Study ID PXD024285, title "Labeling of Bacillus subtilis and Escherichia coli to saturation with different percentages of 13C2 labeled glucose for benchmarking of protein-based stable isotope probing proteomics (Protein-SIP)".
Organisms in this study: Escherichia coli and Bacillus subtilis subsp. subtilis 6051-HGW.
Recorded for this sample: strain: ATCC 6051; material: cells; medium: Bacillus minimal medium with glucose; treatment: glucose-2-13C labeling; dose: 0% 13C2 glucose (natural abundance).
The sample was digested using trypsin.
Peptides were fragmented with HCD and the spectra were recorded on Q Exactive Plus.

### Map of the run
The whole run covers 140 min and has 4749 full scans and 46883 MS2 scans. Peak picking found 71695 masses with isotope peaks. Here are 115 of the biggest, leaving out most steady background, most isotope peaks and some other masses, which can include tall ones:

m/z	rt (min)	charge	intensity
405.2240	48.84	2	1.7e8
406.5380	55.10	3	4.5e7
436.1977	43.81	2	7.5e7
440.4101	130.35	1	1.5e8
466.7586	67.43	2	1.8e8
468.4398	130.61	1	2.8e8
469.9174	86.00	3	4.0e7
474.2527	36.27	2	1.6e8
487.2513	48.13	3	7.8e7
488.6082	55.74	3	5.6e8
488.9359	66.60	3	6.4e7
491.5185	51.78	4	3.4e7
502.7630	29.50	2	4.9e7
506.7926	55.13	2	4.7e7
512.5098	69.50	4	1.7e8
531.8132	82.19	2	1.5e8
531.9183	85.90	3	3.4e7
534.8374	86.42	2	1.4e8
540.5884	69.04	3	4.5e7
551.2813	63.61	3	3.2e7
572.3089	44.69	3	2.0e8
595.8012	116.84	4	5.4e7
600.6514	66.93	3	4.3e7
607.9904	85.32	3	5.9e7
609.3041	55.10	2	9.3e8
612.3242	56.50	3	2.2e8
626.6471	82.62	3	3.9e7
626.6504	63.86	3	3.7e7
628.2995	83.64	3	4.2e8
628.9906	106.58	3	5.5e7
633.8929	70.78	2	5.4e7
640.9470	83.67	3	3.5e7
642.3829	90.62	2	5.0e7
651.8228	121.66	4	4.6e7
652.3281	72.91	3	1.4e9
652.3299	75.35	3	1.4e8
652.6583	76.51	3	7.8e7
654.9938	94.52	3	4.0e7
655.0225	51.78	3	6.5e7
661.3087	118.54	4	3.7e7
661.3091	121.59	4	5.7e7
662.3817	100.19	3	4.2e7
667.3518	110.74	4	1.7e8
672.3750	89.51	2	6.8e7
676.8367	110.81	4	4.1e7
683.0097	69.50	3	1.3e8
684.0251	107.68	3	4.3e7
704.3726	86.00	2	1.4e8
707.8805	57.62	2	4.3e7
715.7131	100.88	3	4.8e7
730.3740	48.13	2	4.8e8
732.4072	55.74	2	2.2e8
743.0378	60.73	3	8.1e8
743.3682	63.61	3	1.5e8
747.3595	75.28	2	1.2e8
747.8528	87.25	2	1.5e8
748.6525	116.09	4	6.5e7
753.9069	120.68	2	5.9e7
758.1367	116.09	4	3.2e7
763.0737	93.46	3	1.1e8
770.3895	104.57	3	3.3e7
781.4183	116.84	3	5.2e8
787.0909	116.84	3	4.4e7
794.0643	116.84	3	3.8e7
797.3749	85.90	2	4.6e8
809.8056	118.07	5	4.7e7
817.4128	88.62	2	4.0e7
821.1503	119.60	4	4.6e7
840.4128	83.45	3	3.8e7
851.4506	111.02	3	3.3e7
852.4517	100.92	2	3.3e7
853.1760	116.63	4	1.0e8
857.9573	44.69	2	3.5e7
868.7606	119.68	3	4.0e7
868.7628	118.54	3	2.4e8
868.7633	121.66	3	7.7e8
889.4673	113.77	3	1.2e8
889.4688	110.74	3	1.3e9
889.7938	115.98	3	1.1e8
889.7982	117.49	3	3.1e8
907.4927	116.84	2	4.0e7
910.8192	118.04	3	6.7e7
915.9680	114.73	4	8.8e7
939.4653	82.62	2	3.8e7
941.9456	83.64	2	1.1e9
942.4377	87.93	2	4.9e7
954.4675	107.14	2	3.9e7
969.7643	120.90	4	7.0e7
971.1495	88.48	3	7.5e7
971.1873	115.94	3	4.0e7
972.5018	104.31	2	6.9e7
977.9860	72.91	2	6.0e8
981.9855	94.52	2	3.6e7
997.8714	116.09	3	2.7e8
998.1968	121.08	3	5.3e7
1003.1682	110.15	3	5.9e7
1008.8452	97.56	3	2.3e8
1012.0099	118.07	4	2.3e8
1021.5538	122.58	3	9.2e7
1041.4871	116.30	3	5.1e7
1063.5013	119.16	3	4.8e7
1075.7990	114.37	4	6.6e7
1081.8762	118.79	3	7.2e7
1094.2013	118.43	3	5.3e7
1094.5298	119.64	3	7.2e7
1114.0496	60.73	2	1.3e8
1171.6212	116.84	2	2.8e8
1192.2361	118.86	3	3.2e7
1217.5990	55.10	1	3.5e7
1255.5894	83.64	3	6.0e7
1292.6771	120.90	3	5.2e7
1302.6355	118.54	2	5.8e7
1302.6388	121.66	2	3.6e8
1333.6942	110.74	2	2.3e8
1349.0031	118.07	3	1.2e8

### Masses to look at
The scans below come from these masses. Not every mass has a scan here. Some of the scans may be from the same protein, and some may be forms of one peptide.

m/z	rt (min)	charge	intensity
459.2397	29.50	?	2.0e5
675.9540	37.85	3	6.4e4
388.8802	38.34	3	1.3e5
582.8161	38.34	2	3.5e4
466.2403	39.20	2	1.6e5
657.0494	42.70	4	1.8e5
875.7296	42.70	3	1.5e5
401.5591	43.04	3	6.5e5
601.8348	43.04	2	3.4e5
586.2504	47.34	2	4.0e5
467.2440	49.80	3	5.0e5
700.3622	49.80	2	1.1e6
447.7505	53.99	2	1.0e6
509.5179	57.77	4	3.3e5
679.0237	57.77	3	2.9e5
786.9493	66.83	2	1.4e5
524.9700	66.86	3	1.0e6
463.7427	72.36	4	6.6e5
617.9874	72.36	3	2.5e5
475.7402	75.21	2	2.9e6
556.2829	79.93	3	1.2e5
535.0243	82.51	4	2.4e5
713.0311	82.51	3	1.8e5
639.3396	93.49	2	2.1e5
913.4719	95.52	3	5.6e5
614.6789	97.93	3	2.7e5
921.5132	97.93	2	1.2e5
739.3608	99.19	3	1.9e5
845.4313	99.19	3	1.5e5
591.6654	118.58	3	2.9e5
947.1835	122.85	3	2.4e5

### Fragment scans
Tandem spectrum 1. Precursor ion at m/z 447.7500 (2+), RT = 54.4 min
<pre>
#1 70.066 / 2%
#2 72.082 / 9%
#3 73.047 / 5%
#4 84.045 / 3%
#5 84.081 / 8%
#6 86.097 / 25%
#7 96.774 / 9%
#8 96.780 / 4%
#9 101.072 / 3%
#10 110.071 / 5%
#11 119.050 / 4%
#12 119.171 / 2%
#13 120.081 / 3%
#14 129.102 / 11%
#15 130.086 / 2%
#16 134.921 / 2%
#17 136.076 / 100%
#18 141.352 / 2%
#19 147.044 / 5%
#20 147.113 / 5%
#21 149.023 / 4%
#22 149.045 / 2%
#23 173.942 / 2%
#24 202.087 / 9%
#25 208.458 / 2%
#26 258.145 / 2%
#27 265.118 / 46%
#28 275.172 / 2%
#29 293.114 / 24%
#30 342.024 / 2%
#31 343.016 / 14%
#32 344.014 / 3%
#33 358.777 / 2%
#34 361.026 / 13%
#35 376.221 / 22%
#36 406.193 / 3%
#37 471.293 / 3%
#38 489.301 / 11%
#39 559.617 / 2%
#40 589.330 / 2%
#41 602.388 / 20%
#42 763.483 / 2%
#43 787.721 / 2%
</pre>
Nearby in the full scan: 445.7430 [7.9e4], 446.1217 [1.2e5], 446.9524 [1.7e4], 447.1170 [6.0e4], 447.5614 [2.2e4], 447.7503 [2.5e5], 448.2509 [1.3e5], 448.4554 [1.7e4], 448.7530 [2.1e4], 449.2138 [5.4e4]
Assignment: YELLTQK
Confidence: secure, 99%
From: Foldase protein PrsA (prsA, P24327)
Peak identities:
mz,ion
84.045,imm E-H2O
84.081,imm K-NH3
86.097,imm L/I
101.072,imm Q
129.102,y1-H2O
130.086,y1-NH3
136.076,imm Y
147.113,y1
258.145,y2-NH3
265.118,a2
275.172,y2
293.114,b2
376.221,y3
406.193,b3
471.293,y4-H2O
489.301,y4
602.388,y5

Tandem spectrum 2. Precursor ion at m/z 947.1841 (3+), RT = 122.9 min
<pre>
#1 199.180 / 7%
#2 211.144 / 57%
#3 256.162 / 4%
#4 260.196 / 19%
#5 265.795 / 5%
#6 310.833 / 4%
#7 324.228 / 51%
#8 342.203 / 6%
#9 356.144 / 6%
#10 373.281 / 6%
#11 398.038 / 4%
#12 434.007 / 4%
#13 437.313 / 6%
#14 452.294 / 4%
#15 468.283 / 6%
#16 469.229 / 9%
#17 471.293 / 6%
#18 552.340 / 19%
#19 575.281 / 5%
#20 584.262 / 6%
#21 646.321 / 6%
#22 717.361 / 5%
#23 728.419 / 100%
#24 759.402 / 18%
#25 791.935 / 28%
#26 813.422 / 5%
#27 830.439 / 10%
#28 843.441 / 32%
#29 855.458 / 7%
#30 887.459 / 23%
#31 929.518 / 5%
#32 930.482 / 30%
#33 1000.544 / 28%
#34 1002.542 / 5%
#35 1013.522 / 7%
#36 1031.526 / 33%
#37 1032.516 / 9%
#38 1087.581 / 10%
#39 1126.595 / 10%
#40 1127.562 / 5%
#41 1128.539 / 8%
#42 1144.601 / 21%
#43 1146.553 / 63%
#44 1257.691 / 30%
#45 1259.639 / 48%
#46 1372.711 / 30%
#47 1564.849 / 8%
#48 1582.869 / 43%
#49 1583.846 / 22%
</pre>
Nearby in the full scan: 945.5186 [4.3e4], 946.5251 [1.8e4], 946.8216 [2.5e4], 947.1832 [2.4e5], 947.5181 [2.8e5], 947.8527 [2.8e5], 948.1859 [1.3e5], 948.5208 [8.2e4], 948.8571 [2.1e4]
Assignment: AALFDQLAGISGIPILLDTSDPEEIIK
Confidence: secure, 99%
From: NAD-dependent malic enzyme 1 (mleA, P54572)
Peak identities:
mz,ion
211.144,internal IP
256.162,b3
260.196,y2
324.228,internal IPI
342.203,internal LLD
356.144,internal PEE
373.281,y3
437.313,internal IPIL
469.229,internal PEEI
552.340,internal PILLD
646.321,b6
728.419,y6
759.402,b7
791.935,y14++
813.422,b8-NH3
830.439,b8
843.441,y7
887.459,b9
930.482,y8
1000.544,b10
1013.522,y9-H2O
1031.526,y9
1087.581,b11
1126.595,b12-H2O
1127.562,b12-NH3
1128.539,y10-H2O
1144.601,b12
1146.553,y10
1257.691,b13
1259.639,y11
1372.711,y12
1564.849,y14-H2O
1582.869,y14

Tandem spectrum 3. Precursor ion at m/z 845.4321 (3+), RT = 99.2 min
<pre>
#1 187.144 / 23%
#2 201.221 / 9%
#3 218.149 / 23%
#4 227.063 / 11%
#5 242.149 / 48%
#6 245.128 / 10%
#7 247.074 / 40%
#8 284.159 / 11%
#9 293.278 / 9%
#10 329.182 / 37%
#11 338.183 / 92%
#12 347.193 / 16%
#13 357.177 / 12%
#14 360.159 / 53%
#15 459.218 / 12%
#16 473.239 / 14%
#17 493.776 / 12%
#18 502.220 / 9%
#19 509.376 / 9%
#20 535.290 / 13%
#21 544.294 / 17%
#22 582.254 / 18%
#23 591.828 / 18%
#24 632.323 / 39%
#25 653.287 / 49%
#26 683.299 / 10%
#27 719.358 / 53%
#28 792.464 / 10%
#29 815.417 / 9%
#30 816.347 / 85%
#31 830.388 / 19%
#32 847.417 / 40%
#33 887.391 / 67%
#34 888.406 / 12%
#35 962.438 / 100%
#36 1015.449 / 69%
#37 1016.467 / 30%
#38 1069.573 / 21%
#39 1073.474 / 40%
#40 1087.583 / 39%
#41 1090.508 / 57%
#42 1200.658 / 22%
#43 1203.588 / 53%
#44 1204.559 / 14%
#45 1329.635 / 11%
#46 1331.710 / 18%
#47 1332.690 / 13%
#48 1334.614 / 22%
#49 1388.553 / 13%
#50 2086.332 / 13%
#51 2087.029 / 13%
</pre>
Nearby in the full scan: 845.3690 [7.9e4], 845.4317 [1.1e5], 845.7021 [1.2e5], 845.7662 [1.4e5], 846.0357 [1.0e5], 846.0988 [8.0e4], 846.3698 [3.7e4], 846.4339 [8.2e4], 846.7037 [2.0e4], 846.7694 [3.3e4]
Assignment: GIASN[Deamidated]GKPFLTLMLQDQSGDIEAK
Confidence: favoured, 80%
From: 3'-5' exoribonuclease YhaM (yhaM, O07521), if the peptide is right
Peak identities:
mz,ion
218.149,y2
242.149,b3
245.128,internal PF
329.182,b4
347.193,y3
357.177,internal LQD
493.776,b10++
535.290,b11-H2O++
544.294,b11++
591.828,b12-H2O++
632.323,y6
719.358,y7
830.388,y8-NH3
847.417,y8
962.438,y9
1069.573,b11-H2O
1073.474,y10-NH3
1087.583,b11
1090.508,y10
1200.658,b12
1203.588,y11
1331.710,b13
1334.614,y12

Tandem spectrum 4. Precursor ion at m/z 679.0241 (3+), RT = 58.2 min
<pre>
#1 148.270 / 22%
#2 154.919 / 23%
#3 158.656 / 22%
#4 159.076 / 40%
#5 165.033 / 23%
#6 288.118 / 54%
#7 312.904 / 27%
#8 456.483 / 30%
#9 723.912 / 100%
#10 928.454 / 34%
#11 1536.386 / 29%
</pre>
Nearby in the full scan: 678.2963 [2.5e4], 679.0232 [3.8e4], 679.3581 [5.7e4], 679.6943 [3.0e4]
Assignment: TGEVSDPVKTQYGYHIIK
Confidence: uncertain, 60%
From: Foldase protein PrsA (prsA, P24327), if the peptide is right
Peak identities:
mz,ion
159.076,b2
288.118,b3
723.912,y12++

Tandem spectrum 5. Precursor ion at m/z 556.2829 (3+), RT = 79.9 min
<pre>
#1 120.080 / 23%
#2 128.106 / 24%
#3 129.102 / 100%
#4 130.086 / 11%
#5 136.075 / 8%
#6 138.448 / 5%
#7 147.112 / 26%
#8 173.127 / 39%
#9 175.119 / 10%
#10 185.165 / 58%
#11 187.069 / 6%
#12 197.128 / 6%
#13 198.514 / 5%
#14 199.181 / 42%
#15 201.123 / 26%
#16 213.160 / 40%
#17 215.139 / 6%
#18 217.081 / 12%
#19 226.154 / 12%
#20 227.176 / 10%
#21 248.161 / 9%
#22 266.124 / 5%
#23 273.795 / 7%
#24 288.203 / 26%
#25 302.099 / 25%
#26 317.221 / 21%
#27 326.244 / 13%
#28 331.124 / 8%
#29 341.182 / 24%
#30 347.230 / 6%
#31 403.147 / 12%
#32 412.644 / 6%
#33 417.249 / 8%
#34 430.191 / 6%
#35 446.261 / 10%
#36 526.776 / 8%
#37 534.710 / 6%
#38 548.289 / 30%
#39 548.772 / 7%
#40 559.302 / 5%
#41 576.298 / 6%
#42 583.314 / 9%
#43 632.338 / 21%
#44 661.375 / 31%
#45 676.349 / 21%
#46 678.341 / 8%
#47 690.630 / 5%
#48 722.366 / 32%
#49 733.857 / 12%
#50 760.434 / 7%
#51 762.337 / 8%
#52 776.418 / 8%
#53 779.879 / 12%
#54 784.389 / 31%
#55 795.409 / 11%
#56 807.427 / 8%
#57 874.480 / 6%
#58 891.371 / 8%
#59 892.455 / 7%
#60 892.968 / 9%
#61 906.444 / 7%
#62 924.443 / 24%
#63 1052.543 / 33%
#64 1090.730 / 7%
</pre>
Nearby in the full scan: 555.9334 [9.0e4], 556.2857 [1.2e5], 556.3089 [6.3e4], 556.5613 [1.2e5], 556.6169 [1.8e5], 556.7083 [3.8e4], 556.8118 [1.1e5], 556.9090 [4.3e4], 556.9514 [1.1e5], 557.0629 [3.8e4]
Assignment: VTDADIKEYWEGLK
Confidence: secure, 99%
From: Foldase protein PrsA (prsA, P24327)
Peak identities:
mz,ion
129.102,y1-H2O
130.086,y1-NH3
136.075,imm Y
147.112,y1
173.127,a2
201.123,b2
302.099,internal DAD
317.221,y3
403.147,internal TDAD
446.261,y4
526.776,y8++
583.314,y9++
632.338,y5
676.349,y11++
733.857,y12++
784.389,y13++
795.409,y6
906.444,y7-H2O
924.443,y7
1052.543,y8

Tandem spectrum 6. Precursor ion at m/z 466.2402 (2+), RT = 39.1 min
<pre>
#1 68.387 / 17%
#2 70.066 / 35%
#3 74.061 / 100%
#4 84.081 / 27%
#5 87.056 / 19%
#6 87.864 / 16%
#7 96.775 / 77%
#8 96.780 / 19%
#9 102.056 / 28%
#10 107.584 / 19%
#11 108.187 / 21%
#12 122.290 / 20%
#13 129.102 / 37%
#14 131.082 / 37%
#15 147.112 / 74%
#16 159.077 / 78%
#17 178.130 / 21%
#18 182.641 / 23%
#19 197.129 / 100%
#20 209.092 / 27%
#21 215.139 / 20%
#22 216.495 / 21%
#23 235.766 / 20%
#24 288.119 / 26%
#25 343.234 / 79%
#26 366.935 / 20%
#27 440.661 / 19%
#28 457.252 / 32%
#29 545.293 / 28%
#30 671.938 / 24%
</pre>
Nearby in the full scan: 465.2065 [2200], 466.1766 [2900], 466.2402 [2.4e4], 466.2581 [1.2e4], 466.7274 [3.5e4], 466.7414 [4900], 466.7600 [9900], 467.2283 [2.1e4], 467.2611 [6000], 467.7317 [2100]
Assignment: TGEVSDPVK
Confidence: secure, 99%
From: Foldase protein PrsA (prsA, P24327)
Peak identities:
mz,ion
70.066,imm P
74.061,a1
84.081,imm K-NH3
102.056,imm E
129.102,y1-H2O
131.082,a2
147.112,y1
159.077,b2
197.129,internal PV
288.119,b3
343.234,y3
545.293,y5

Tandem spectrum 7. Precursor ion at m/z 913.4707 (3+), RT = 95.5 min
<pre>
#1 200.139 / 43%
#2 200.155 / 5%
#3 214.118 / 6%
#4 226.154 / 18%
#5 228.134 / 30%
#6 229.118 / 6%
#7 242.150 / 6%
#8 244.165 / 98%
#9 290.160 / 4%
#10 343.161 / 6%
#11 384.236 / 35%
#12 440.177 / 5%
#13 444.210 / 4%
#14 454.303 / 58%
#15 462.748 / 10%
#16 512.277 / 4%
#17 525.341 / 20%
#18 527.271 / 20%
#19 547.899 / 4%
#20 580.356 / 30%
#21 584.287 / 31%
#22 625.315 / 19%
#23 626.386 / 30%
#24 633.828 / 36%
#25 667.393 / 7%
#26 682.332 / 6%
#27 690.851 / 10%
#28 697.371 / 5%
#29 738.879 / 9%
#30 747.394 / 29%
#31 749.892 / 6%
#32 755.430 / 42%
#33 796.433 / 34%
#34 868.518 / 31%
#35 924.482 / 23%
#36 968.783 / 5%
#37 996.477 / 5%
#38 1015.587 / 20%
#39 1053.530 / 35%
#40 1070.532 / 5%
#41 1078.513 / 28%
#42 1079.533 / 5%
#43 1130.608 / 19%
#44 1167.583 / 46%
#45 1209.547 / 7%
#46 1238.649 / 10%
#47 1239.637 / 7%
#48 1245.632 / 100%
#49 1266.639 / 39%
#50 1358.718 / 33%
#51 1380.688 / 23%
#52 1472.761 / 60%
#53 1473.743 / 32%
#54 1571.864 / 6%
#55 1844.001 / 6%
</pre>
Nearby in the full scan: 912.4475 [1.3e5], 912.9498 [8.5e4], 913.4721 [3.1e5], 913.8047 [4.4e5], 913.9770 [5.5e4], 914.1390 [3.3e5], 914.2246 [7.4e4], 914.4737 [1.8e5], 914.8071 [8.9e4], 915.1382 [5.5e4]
Assignment: NIRPVSEQENVNIDDFLETAPIPK
Confidence: secure, 99%
From: 3'-5' exoribonuclease YhaM (yhaM, O07521)
Peak identities:
mz,ion
200.139,a2
214.118,internal NV
226.154,y2-H2O
228.134,b2
229.118,internal ID
244.165,y2
343.161,internal ENV
384.236,b3
444.210,internal VSEQ
454.303,y4
462.748,b8++
525.341,y5
527.271,b9++
580.356,b5
584.287,b10++
625.315,b11-NH3++
626.386,y6
633.828,b11++
667.393,b6
682.332,b12-NH3++
690.851,b12++
738.879,b13-NH3++
747.394,b13++
755.430,y7
796.433,b7
868.518,y8
924.482,b8
1015.587,y9
1053.530,b9
1130.608,y10
1167.583,b10
1238.649,a11
1245.632,y11
1266.639,b11
1358.718,y12
1380.688,b12
1472.761,y13

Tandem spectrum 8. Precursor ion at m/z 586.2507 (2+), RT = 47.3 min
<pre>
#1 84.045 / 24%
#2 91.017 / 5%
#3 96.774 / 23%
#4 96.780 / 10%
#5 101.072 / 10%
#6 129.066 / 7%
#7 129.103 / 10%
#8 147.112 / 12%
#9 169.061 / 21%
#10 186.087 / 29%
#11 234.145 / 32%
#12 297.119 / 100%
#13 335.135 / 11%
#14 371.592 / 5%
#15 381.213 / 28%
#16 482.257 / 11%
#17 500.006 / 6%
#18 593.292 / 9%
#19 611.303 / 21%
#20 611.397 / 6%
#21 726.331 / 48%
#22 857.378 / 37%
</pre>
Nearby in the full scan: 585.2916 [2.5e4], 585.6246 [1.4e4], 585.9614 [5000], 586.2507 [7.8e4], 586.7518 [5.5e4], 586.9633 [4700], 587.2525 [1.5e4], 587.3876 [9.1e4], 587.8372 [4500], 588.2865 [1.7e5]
Assignment: EGQMDETFSK
Confidence: secure, 99%
From: Foldase protein PrsA (prsA, P24327)
Peak identities:
mz,ion
84.045,imm E-H2O
101.072,imm Q
129.103,y1-H2O
147.112,y1
169.061,b2-H2O
186.087,internal GQ
234.145,y2
297.119,b3-H2O
381.213,y3
482.257,y4
593.292,y5-H2O
611.303,y5
726.331,y6
857.378,y7

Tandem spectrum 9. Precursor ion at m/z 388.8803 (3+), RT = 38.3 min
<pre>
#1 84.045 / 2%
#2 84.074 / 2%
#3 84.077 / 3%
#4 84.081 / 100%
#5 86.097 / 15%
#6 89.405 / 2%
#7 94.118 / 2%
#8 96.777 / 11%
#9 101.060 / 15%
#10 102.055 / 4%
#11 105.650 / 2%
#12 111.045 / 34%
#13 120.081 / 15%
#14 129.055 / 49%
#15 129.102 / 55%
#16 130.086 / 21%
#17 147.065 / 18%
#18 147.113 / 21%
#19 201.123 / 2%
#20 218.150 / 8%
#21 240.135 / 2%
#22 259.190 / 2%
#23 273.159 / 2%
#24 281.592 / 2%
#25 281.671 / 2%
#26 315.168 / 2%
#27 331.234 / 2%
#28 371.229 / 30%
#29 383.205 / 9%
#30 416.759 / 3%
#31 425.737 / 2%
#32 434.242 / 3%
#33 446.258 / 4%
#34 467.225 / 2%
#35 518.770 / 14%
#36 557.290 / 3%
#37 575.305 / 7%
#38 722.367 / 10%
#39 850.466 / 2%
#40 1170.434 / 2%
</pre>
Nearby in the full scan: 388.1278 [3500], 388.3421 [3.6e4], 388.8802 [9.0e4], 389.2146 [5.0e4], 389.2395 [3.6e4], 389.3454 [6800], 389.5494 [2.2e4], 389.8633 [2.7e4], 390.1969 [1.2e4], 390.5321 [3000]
Assignment: KGEKFEDLAK
Confidence: secure, 99%
From: Foldase protein PrsA (prsA, P24327)
Peak identities:
mz,ion
84.045,imm E-H2O
84.081,imm K-NH3
86.097,imm L/I
102.055,imm E
120.081,imm F
129.102,y1-H2O
130.086,y1-NH3
147.113,y1
201.123,y2-NH3
218.150,y2
315.168,b3
331.234,y3
383.205,precursor-NH3+++
425.737,y7++
446.258,y4
518.770,y9++
557.290,y5-H2O
575.305,y5
722.367,y6
850.466,y7

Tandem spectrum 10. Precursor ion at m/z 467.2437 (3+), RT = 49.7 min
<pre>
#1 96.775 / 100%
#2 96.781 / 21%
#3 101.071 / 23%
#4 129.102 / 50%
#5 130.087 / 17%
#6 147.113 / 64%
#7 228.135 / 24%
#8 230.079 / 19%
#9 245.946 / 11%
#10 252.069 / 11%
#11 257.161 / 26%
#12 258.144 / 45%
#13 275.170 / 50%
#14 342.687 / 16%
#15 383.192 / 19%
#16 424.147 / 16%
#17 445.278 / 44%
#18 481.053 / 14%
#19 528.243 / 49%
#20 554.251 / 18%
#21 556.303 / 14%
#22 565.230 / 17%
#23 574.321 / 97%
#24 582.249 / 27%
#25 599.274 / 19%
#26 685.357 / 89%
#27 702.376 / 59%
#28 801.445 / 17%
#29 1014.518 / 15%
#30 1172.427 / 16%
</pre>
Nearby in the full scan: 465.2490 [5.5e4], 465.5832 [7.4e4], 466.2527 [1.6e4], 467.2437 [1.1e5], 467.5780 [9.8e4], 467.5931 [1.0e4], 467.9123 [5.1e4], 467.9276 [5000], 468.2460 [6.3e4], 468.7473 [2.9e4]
Assignment: LNDNAAVQEAVQK
Confidence: secure, 99%
From: Foldase protein PrsA (prsA, P24327)
Peak identities:
mz,ion
101.071,imm Q
129.102,y1-H2O
130.087,y1-NH3
147.113,y1
228.135,b2
230.079,internal ND
257.161,y2-H2O
258.144,y2-NH3
275.170,y2
342.687,y6-H2O++
445.278,y4
528.243,b5
556.303,y5-H2O
574.321,y5
582.249,b6-NH3
599.274,b6
685.357,y6-NH3
702.376,y6
801.445,y7

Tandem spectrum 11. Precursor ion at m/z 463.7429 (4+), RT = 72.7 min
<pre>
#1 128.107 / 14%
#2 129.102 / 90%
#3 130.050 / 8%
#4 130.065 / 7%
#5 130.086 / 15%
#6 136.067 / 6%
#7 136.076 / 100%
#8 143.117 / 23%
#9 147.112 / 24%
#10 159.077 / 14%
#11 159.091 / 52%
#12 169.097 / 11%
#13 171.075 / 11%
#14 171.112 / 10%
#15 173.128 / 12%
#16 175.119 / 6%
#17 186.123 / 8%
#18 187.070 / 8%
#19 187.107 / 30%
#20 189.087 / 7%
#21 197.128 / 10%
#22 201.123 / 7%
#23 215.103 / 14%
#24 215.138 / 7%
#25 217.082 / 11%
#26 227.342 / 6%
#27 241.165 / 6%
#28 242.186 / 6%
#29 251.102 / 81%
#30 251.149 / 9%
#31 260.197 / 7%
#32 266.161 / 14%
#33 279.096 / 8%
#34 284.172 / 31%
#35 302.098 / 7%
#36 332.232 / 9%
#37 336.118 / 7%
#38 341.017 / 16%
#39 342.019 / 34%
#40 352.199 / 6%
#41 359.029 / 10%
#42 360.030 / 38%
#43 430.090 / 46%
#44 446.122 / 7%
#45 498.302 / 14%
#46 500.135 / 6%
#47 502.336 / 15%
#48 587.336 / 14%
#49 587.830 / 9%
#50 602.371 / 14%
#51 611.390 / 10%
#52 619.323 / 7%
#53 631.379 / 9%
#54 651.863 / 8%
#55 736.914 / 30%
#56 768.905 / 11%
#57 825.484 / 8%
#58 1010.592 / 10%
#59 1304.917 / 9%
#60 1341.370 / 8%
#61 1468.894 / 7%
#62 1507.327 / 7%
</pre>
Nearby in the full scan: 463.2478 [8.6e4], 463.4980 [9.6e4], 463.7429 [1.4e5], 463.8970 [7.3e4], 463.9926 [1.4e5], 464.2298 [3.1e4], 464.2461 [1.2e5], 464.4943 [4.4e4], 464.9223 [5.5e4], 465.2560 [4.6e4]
Against scan 5, this peptide measures about 185.12 Da heavier. Shared peaks include scan 5's b2 and y1. Shifted by that mass, divided by the ion's charge: scan 5's y3 to 502.336 (y5 here), y4 to 631.379 (y6 here), y8++ to 619.323 (y10++ here), y11++ to 768.905 (y13++ here).
Assignment: VTDADIKEYWEGLKGK
Confidence: probable, 90%
From: Foldase protein PrsA (prsA, P24327)
Peak identities:
mz,ion
129.102,y1-H2O
130.086,y1-NH3
136.076,imm Y
147.112,y1
159.091,imm W
173.128,a2
186.123,y2-H2O
187.107,y2-NH3
201.123,b2
302.098,internal DAD
332.232,y3
502.336,y5
619.323,y10++
631.379,y6
768.905,y13++

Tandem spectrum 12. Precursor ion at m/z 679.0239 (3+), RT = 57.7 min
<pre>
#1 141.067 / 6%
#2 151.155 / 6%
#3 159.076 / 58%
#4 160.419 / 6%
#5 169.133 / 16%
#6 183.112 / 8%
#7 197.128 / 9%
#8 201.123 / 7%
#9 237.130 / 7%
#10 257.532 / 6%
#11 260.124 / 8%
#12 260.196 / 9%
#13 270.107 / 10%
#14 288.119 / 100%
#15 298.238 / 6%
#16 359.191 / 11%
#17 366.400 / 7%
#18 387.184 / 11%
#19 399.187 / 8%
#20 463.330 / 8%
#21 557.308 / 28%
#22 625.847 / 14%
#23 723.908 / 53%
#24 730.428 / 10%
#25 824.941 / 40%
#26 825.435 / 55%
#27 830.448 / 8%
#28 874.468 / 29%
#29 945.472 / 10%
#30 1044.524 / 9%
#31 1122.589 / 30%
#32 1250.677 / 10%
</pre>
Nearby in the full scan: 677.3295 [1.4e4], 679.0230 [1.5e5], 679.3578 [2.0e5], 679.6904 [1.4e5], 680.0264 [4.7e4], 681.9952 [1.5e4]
Compared with scan 6, this peptide measures about 1103.58 Da heavier. Shared peaks include that scan's b2 and b3. Moved by the same mass: scan 6's y1 to 1250.677 (y10 here).
Assignment: TGEVSDPVKTQYGYHIIK
Confidence: probable, 90%
From: Foldase protein PrsA (prsA, P24327)
Peak identities:
mz,ion
141.067,b2-H2O
159.076,b2
169.133,internal PV-CO
197.128,internal PV
260.124,a3
260.196,y2
270.107,b3-H2O
288.119,b3
359.191,a4
387.184,b4
399.187,internal VSDP
625.847,y10++
723.908,y12++
730.428,y6
824.941,y14++
874.468,y15++
1122.589,y9
1250.677,y10

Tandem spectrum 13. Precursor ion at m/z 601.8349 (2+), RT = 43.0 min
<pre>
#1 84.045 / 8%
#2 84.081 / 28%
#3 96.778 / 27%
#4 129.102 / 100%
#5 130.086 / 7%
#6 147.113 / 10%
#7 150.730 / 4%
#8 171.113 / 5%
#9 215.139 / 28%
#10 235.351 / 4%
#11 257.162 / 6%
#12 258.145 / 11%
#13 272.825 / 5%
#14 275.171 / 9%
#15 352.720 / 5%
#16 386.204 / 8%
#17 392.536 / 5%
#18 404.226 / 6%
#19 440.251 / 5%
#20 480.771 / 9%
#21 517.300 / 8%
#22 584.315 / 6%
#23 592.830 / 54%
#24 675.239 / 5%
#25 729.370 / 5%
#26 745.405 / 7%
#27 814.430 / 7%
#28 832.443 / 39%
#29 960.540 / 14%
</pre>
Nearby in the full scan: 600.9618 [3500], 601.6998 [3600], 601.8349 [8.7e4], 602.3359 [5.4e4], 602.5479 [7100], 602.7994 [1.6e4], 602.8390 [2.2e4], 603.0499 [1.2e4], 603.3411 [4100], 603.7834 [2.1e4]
Assignment: ELKSEVLEQK
Confidence: secure, 99%
From: Foldase protein PrsA (prsA, P24327)
Peak identities:
mz,ion
84.045,imm E-H2O
84.081,imm K-NH3
129.102,y1-H2O
130.086,y1-NH3
147.113,y1
215.139,a2
257.162,y2-H2O
258.145,y2-NH3
275.171,y2
386.204,y3-H2O
440.251,b4-H2O
480.771,y8++
517.300,y4
592.830,precursor-H2O++
745.405,y6
814.430,y7-H2O
832.443,y7
960.540,y8

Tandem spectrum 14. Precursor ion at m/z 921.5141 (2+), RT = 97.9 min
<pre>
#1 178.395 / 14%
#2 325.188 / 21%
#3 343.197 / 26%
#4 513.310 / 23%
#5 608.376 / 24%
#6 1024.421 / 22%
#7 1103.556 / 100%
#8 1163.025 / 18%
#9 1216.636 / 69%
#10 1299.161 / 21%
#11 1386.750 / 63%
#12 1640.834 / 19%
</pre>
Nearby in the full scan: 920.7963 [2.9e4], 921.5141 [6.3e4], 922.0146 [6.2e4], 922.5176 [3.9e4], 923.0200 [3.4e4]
Assignment: VATAIGLLGGDIGEVETVK
Confidence: probable, 90%
From: NAD-dependent malic enzyme 1 (mleA, P54572)
Peak identities:
mz,ion
325.188,b4-H2O
343.197,b4
513.310,b6
608.376,b7-H2O
1103.556,y11
1216.636,y12
1386.750,y14

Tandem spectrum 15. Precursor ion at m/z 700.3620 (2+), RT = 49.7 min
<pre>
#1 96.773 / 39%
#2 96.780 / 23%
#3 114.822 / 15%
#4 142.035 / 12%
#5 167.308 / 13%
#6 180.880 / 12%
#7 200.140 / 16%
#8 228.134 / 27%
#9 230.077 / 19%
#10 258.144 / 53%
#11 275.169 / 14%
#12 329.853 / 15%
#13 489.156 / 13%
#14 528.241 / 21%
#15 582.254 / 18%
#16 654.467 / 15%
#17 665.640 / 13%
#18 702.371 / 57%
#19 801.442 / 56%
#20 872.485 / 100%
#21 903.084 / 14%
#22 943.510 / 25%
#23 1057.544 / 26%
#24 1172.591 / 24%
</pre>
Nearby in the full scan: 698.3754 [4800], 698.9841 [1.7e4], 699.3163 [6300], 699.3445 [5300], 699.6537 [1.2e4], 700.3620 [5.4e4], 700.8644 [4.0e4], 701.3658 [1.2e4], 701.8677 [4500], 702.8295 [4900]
The same neutral mass as scan 10, at another charge and at about the same time. Recurring here: scan 10's b2, b5, y2, y6 and y7.
Assignment: LNDNAAVQEAVQK
Confidence: secure, 99%
From: Foldase protein PrsA (prsA, P24327)
Peak identities:
mz,ion
200.140,a2
228.134,b2
230.077,internal ND
258.144,y2-NH3
275.169,y2
528.241,b5
582.254,b6-NH3
702.371,y6
801.442,y7
872.485,y8
943.510,y9
1057.544,y10
1172.591,y11

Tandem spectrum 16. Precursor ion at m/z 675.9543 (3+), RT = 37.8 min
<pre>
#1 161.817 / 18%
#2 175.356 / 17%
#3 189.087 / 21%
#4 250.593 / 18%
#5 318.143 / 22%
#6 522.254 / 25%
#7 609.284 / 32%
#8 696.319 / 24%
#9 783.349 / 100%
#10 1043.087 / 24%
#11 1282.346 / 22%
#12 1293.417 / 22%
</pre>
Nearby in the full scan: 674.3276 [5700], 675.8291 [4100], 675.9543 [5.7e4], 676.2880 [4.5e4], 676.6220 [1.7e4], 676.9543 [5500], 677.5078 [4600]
Assignment: DTFNTSSTSNSTSSSSSNSK
Confidence: uncertain, 60%
From: Foldase protein PrsA (prsA, P24327), if the peptide is right
Peak identities:
mz,ion
189.087,a2
522.254,y5
609.284,y6
696.319,y7
783.349,y8

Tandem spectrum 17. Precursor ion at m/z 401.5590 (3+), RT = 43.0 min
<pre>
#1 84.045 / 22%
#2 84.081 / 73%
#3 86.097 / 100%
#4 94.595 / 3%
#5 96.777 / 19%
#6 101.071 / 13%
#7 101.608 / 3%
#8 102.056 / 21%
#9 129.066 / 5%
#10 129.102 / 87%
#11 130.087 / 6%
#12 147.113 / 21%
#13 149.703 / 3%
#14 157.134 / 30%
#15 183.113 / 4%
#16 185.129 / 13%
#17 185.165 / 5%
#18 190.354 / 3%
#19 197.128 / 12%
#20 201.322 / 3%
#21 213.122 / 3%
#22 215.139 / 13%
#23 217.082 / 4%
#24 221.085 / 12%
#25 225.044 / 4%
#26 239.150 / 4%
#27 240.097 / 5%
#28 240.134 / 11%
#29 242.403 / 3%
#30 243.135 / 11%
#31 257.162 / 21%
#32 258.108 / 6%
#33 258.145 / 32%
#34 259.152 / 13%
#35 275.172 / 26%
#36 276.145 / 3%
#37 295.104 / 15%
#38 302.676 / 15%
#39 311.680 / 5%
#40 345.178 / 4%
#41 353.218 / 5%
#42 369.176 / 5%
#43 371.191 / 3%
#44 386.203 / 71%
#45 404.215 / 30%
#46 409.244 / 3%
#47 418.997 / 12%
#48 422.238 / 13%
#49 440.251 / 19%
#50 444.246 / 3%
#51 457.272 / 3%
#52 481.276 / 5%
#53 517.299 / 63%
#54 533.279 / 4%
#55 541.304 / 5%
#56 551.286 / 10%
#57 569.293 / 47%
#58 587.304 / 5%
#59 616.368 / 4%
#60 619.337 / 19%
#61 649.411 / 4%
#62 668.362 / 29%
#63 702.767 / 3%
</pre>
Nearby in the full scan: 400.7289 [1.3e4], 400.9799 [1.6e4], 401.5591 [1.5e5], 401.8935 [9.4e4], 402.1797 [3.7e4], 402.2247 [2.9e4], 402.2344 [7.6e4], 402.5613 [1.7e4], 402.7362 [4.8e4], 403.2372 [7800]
The same neutral mass as scan 13, in a different charge state and at about the same time. Shared peaks include that scan's y1, y2 and y4.
Assignment: ELKSEVLEQK
Confidence: secure, 99%
From: Foldase protein PrsA (prsA, P24327)
Peak identities:
mz,ion
84.045,imm E-H2O
84.081,imm K-NH3
86.097,imm L/I
101.071,imm Q
102.056,a1
129.102,y1-H2O
130.087,y1-NH3
147.113,y1
215.139,a2
217.082,internal SE
240.097,internal EQ-H2O
243.135,b2
257.162,y2-H2O
258.108,internal EQ
258.145,y2-NH3
259.152,y4++
275.172,y2
345.178,internal KSE
353.218,b3-H2O
371.191,internal LEQ
386.203,y3-H2O
404.215,y3
440.251,b4-H2O
444.246,internal KSEV
517.299,y4
569.293,b5-H2O
587.304,b5
616.368,y5
668.362,b6-H2O

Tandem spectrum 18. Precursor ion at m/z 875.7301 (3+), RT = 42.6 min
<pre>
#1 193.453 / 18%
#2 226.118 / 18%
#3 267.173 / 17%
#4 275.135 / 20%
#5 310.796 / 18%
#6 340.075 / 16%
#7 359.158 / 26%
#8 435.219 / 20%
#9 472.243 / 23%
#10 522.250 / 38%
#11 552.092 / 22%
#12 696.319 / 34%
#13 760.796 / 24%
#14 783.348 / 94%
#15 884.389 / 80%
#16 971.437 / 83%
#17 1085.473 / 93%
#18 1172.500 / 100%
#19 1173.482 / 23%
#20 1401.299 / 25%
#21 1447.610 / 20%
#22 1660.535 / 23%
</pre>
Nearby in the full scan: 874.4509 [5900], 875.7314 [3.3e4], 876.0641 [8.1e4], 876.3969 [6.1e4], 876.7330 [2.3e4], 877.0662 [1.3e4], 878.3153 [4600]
Assignment: DKDLKDTFNTSSTSNSTSSSSSNSK
Confidence: probable, 90%
From: Foldase protein PrsA (prsA, P24327)
Peak identities:
mz,ion
226.118,b2-H2O
359.158,b3
435.219,y4
472.243,b4
522.250,y5
696.319,y7
783.348,y8
884.389,y9
971.437,y10
1085.473,y11
1172.500,y12
1447.610,y15

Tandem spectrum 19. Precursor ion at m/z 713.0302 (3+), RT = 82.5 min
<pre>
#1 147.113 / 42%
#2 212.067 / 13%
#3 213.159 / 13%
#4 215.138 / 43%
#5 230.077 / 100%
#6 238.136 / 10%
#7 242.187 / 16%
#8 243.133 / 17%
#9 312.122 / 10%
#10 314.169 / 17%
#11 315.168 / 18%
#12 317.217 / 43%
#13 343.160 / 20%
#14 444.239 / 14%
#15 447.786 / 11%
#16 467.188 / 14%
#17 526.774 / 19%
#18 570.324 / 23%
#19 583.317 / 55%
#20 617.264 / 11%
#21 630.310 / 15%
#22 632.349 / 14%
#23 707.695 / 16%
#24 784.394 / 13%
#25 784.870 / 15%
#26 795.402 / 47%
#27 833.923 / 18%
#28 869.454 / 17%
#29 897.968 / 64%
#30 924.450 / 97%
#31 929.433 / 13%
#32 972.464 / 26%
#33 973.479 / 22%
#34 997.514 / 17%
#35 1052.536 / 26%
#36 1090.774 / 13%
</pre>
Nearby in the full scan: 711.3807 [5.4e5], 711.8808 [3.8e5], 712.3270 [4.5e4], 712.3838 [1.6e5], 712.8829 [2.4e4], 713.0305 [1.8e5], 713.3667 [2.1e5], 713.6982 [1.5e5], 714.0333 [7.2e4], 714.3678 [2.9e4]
Against scan 5, the neutral mass is about 470.24 Da heavier. Shared peaks include that scan's y3, y5, y6, y7, y8, y8++, y9++ and y13++.
Assignment: DNIKVTDADIKEYWEGLK
Confidence: secure, 99%
From: Foldase protein PrsA (prsA, P24327)
Peak identities:
mz,ion
147.113,y1
212.067,b2-H2O
230.077,b2
242.187,y2-H2O
315.168,a3
317.217,y3
343.160,b3
526.774,y8++
570.324,b5
583.317,y9++
632.349,y5
784.394,y13++
795.402,y6
833.923,y14++
897.968,y15++
924.450,y7
972.464,b9
1052.536,y8

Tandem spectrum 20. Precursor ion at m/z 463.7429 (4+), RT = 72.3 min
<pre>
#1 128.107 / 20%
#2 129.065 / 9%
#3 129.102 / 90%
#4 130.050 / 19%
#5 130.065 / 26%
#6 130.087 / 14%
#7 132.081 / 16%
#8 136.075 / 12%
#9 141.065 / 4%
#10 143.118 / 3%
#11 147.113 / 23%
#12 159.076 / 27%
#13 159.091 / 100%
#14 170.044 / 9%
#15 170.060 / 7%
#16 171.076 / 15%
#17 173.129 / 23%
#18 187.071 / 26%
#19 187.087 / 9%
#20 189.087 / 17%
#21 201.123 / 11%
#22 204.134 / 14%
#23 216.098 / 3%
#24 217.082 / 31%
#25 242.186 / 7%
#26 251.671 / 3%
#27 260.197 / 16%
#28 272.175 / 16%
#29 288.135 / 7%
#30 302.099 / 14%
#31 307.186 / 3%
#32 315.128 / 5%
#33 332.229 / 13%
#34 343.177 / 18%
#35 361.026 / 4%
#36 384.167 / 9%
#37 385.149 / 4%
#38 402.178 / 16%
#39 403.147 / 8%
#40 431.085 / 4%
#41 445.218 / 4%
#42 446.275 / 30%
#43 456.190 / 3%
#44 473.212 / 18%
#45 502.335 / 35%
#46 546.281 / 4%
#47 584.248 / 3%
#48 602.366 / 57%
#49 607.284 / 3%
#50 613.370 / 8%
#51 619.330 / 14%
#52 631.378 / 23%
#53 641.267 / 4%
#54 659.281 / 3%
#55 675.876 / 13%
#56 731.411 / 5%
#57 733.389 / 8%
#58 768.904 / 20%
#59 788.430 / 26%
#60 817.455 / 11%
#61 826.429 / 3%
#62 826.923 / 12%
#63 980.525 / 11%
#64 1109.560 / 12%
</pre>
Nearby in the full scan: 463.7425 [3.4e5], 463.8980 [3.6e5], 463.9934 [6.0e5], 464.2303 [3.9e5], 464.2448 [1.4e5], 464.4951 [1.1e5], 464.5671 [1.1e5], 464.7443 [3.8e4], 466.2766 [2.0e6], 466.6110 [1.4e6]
The same precursor as scan 11 and at about the same time. The peaks in common include scan 11's b2, y1, y3, y5, y6, y10++ and y13++.
Assignment: VTDADIKEYWEGLKGK
Confidence: secure, 99%
From: Foldase protein PrsA (prsA, P24327)
Peak identities:
mz,ion
129.102,y1-H2O
130.087,y1-NH3
136.075,imm Y
147.113,y1
159.091,imm W
173.129,a2
201.123,b2
204.134,y2
251.671,y5++
302.099,internal DAD
307.186,y6-H2O++
332.229,y3
403.147,internal TDAD
502.335,y5
546.281,y9-H2O++
607.284,internal KEYW
613.370,y6-H2O
619.330,y10++
631.378,y6
675.876,y11++
733.389,y12++
768.904,y13++
817.455,y7
980.525,y8
1109.560,y9
Probable second peptide in the scan: WTNAEGEGVWIK/3 at m/z 463.90, with y2 260.197, b2 288.135, b3 402.178, y3 446.275, b4 473.212, y5 602.366, b6 659.281, y6 731.411, y7 788.430

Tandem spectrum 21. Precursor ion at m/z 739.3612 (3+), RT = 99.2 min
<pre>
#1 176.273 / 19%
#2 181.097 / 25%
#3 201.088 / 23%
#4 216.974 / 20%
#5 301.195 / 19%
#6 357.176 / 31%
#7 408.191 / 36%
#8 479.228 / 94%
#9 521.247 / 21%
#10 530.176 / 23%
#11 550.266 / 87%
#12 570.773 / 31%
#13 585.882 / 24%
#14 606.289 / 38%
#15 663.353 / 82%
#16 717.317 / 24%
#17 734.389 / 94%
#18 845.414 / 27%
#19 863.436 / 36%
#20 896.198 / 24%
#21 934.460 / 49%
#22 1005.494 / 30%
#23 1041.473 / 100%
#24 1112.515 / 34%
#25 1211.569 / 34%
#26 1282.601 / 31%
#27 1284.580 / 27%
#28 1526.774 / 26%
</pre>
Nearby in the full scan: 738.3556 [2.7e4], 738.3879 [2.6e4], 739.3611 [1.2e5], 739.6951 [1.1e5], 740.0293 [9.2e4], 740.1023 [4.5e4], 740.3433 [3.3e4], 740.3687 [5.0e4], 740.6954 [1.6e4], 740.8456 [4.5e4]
Assignment: STEINHDMLVAAAEAIAAC[Carbamidomethyl]TK
Confidence: secure, 99%
From: NAD-dependent malic enzyme 1 (mleA, P54572)
Peak identities:
mz,ion
201.088,internal AE
357.176,internal EIN
408.191,y3
479.228,y4
521.247,b9++
550.266,y5
570.773,b10++
606.289,b11++
663.353,y6
734.389,y7
845.414,y8-H2O
863.436,y8
934.460,y9
1005.494,y10
1041.473,b9
1211.569,b11
1282.601,b12

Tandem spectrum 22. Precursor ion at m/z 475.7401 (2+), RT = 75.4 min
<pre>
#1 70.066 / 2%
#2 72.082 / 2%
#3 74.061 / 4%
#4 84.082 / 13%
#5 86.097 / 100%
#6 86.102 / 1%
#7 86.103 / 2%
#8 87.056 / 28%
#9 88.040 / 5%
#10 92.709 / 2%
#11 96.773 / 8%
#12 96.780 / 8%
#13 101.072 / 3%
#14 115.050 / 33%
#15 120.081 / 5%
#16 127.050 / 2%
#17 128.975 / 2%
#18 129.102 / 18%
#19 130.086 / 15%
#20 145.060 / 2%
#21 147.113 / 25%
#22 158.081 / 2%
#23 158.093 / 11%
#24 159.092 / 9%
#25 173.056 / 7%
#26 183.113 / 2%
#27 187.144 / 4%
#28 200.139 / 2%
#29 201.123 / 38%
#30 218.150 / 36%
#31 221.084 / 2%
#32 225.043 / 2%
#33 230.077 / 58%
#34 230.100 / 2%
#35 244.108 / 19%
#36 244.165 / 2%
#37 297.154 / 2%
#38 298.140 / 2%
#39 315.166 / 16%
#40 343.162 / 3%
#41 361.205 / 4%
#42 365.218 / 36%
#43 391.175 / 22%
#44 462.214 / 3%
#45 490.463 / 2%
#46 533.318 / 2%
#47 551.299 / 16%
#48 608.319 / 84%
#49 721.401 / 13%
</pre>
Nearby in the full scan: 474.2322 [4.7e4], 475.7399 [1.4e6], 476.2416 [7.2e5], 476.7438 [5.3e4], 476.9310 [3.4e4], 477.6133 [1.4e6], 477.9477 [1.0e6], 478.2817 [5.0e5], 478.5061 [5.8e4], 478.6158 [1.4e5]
Assignment: GGDLGWFAK
Confidence: secure, 99%
From: Foldase protein PrsA (prsA, P24327)
Peak identities:
mz,ion
84.082,imm K-NH3
86.097,imm L/I
87.056,a2
88.040,imm D
115.050,b2
120.081,imm F
129.102,y1-H2O
130.086,y1-NH3
145.060,internal GD-CO
147.113,y1
159.092,imm W
173.056,internal GD
200.139,y2-H2O
201.123,y2-NH3
218.150,y2
230.077,b3
244.108,internal GW
315.166,a4
343.162,b4
361.205,y6++
365.218,y3
391.175,internal GWF
462.214,internal GWFA
551.299,y4
608.319,y5
721.401,y6

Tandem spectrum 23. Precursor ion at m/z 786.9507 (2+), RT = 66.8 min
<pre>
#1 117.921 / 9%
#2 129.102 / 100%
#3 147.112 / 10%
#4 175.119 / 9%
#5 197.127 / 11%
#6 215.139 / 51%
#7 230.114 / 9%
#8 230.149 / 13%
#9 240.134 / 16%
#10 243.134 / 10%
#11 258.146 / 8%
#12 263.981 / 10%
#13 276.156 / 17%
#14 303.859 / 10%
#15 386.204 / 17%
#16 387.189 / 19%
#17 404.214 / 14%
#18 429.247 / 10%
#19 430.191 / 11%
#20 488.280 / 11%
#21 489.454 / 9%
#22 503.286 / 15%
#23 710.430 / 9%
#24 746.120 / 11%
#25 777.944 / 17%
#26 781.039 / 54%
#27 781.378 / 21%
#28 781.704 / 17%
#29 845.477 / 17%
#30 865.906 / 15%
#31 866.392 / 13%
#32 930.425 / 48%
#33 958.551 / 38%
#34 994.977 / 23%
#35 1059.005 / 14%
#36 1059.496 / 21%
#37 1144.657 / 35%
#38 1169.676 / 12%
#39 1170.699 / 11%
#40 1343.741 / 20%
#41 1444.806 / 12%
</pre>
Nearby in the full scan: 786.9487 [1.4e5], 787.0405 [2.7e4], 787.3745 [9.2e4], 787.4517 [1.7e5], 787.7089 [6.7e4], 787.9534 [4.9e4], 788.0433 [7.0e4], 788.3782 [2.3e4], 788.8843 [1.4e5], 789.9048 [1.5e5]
Assignment: KTAGASVLTQLVQEK
Confidence: secure, 99%
From: Foldase protein PrsA (prsA, P24327)
Peak identities:
mz,ion
129.102,y1-H2O
147.112,y1
230.114,internal TAG
230.149,b2
258.146,y2-H2O
276.156,y2
386.204,y3-H2O
387.189,y3-NH3
404.214,y3
429.247,b5
503.286,y4
710.430,b8-H2O
777.944,precursor-H2O++
845.477,y7
958.551,y8
1144.657,y10
1169.676,b12
1343.741,y13
1444.806,y14

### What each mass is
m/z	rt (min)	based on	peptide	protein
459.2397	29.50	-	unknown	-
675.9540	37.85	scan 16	DTFNTSSTSNSTSSSSSNSK (uncertain)	prsA, if the peptide is right
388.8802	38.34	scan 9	KGEKFEDLAK	prsA
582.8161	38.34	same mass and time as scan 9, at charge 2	KGEKFEDLAK	prsA
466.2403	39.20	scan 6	TGEVSDPVK	prsA
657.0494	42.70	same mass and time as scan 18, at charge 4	DKDLKDTFNTSSTSNSTSSSSSNSK	prsA
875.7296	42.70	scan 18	DKDLKDTFNTSSTSNSTSSSSSNSK	prsA
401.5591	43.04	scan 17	ELKSEVLEQK	prsA
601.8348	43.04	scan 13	ELKSEVLEQK	prsA
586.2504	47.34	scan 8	EGQMDETFSK	prsA
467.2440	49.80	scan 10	LNDNAAVQEAVQK	prsA
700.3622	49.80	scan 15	LNDNAAVQEAVQK	prsA
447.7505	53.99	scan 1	YELLTQK	prsA
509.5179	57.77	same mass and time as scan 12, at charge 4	TGEVSDPVKTQYGYHIIK	prsA
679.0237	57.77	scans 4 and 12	TGEVSDPVKTQYGYHIIK	prsA
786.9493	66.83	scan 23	KTAGASVLTQLVQEK	prsA
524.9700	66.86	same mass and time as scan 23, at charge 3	KTAGASVLTQLVQEK	prsA
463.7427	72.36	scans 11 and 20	VTDADIKEYWEGLKGK	prsA
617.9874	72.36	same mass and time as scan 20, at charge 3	VTDADIKEYWEGLKGK	prsA
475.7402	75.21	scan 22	GGDLGWFAK	prsA
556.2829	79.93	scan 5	VTDADIKEYWEGLK	prsA
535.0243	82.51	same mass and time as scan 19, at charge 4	DNIKVTDADIKEYWEGLK	prsA
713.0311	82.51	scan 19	DNIKVTDADIKEYWEGLK	prsA
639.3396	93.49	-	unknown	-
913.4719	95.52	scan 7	NIRPVSEQENVNIDDFLETAPIPK	yhaM
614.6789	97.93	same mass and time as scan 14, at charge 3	VATAIGLLGGDIGEVETVK	mleA
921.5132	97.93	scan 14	VATAIGLLGGDIGEVETVK	mleA
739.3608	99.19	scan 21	STEINHDMLVAAAEAIAAC[Carbamidomethyl]TK	mleA
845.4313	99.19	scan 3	GIASN[Deamidated]GKPFLTLMLQDQSGDIEAK (uncertain)	yhaM, if the peptide is right
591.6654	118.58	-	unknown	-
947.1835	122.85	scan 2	AALFDQLAGISGIPILLDTSDPEEIIK	mleA

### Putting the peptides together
- Scans 1, 5, 6, 8, 9, 10, 11, 12, 13, 15, 17, 18, 19, 20, 22 and 23: 13 peptides of Foldase protein PrsA (prsA, P24327). These scans cover residues 47-61, 107-113, 117-136, 159-168, 179-197, 204-221, 235-257 and 268-292 of its 292 residues. Scans 4 and 16 may belong here too.
- Scans 2, 14 and 21: 3 peptides of NAD-dependent malic enzyme 1 (mleA, P54572). These scans cover residues 24-42, 168-194 and 389-409 of its 439 residues.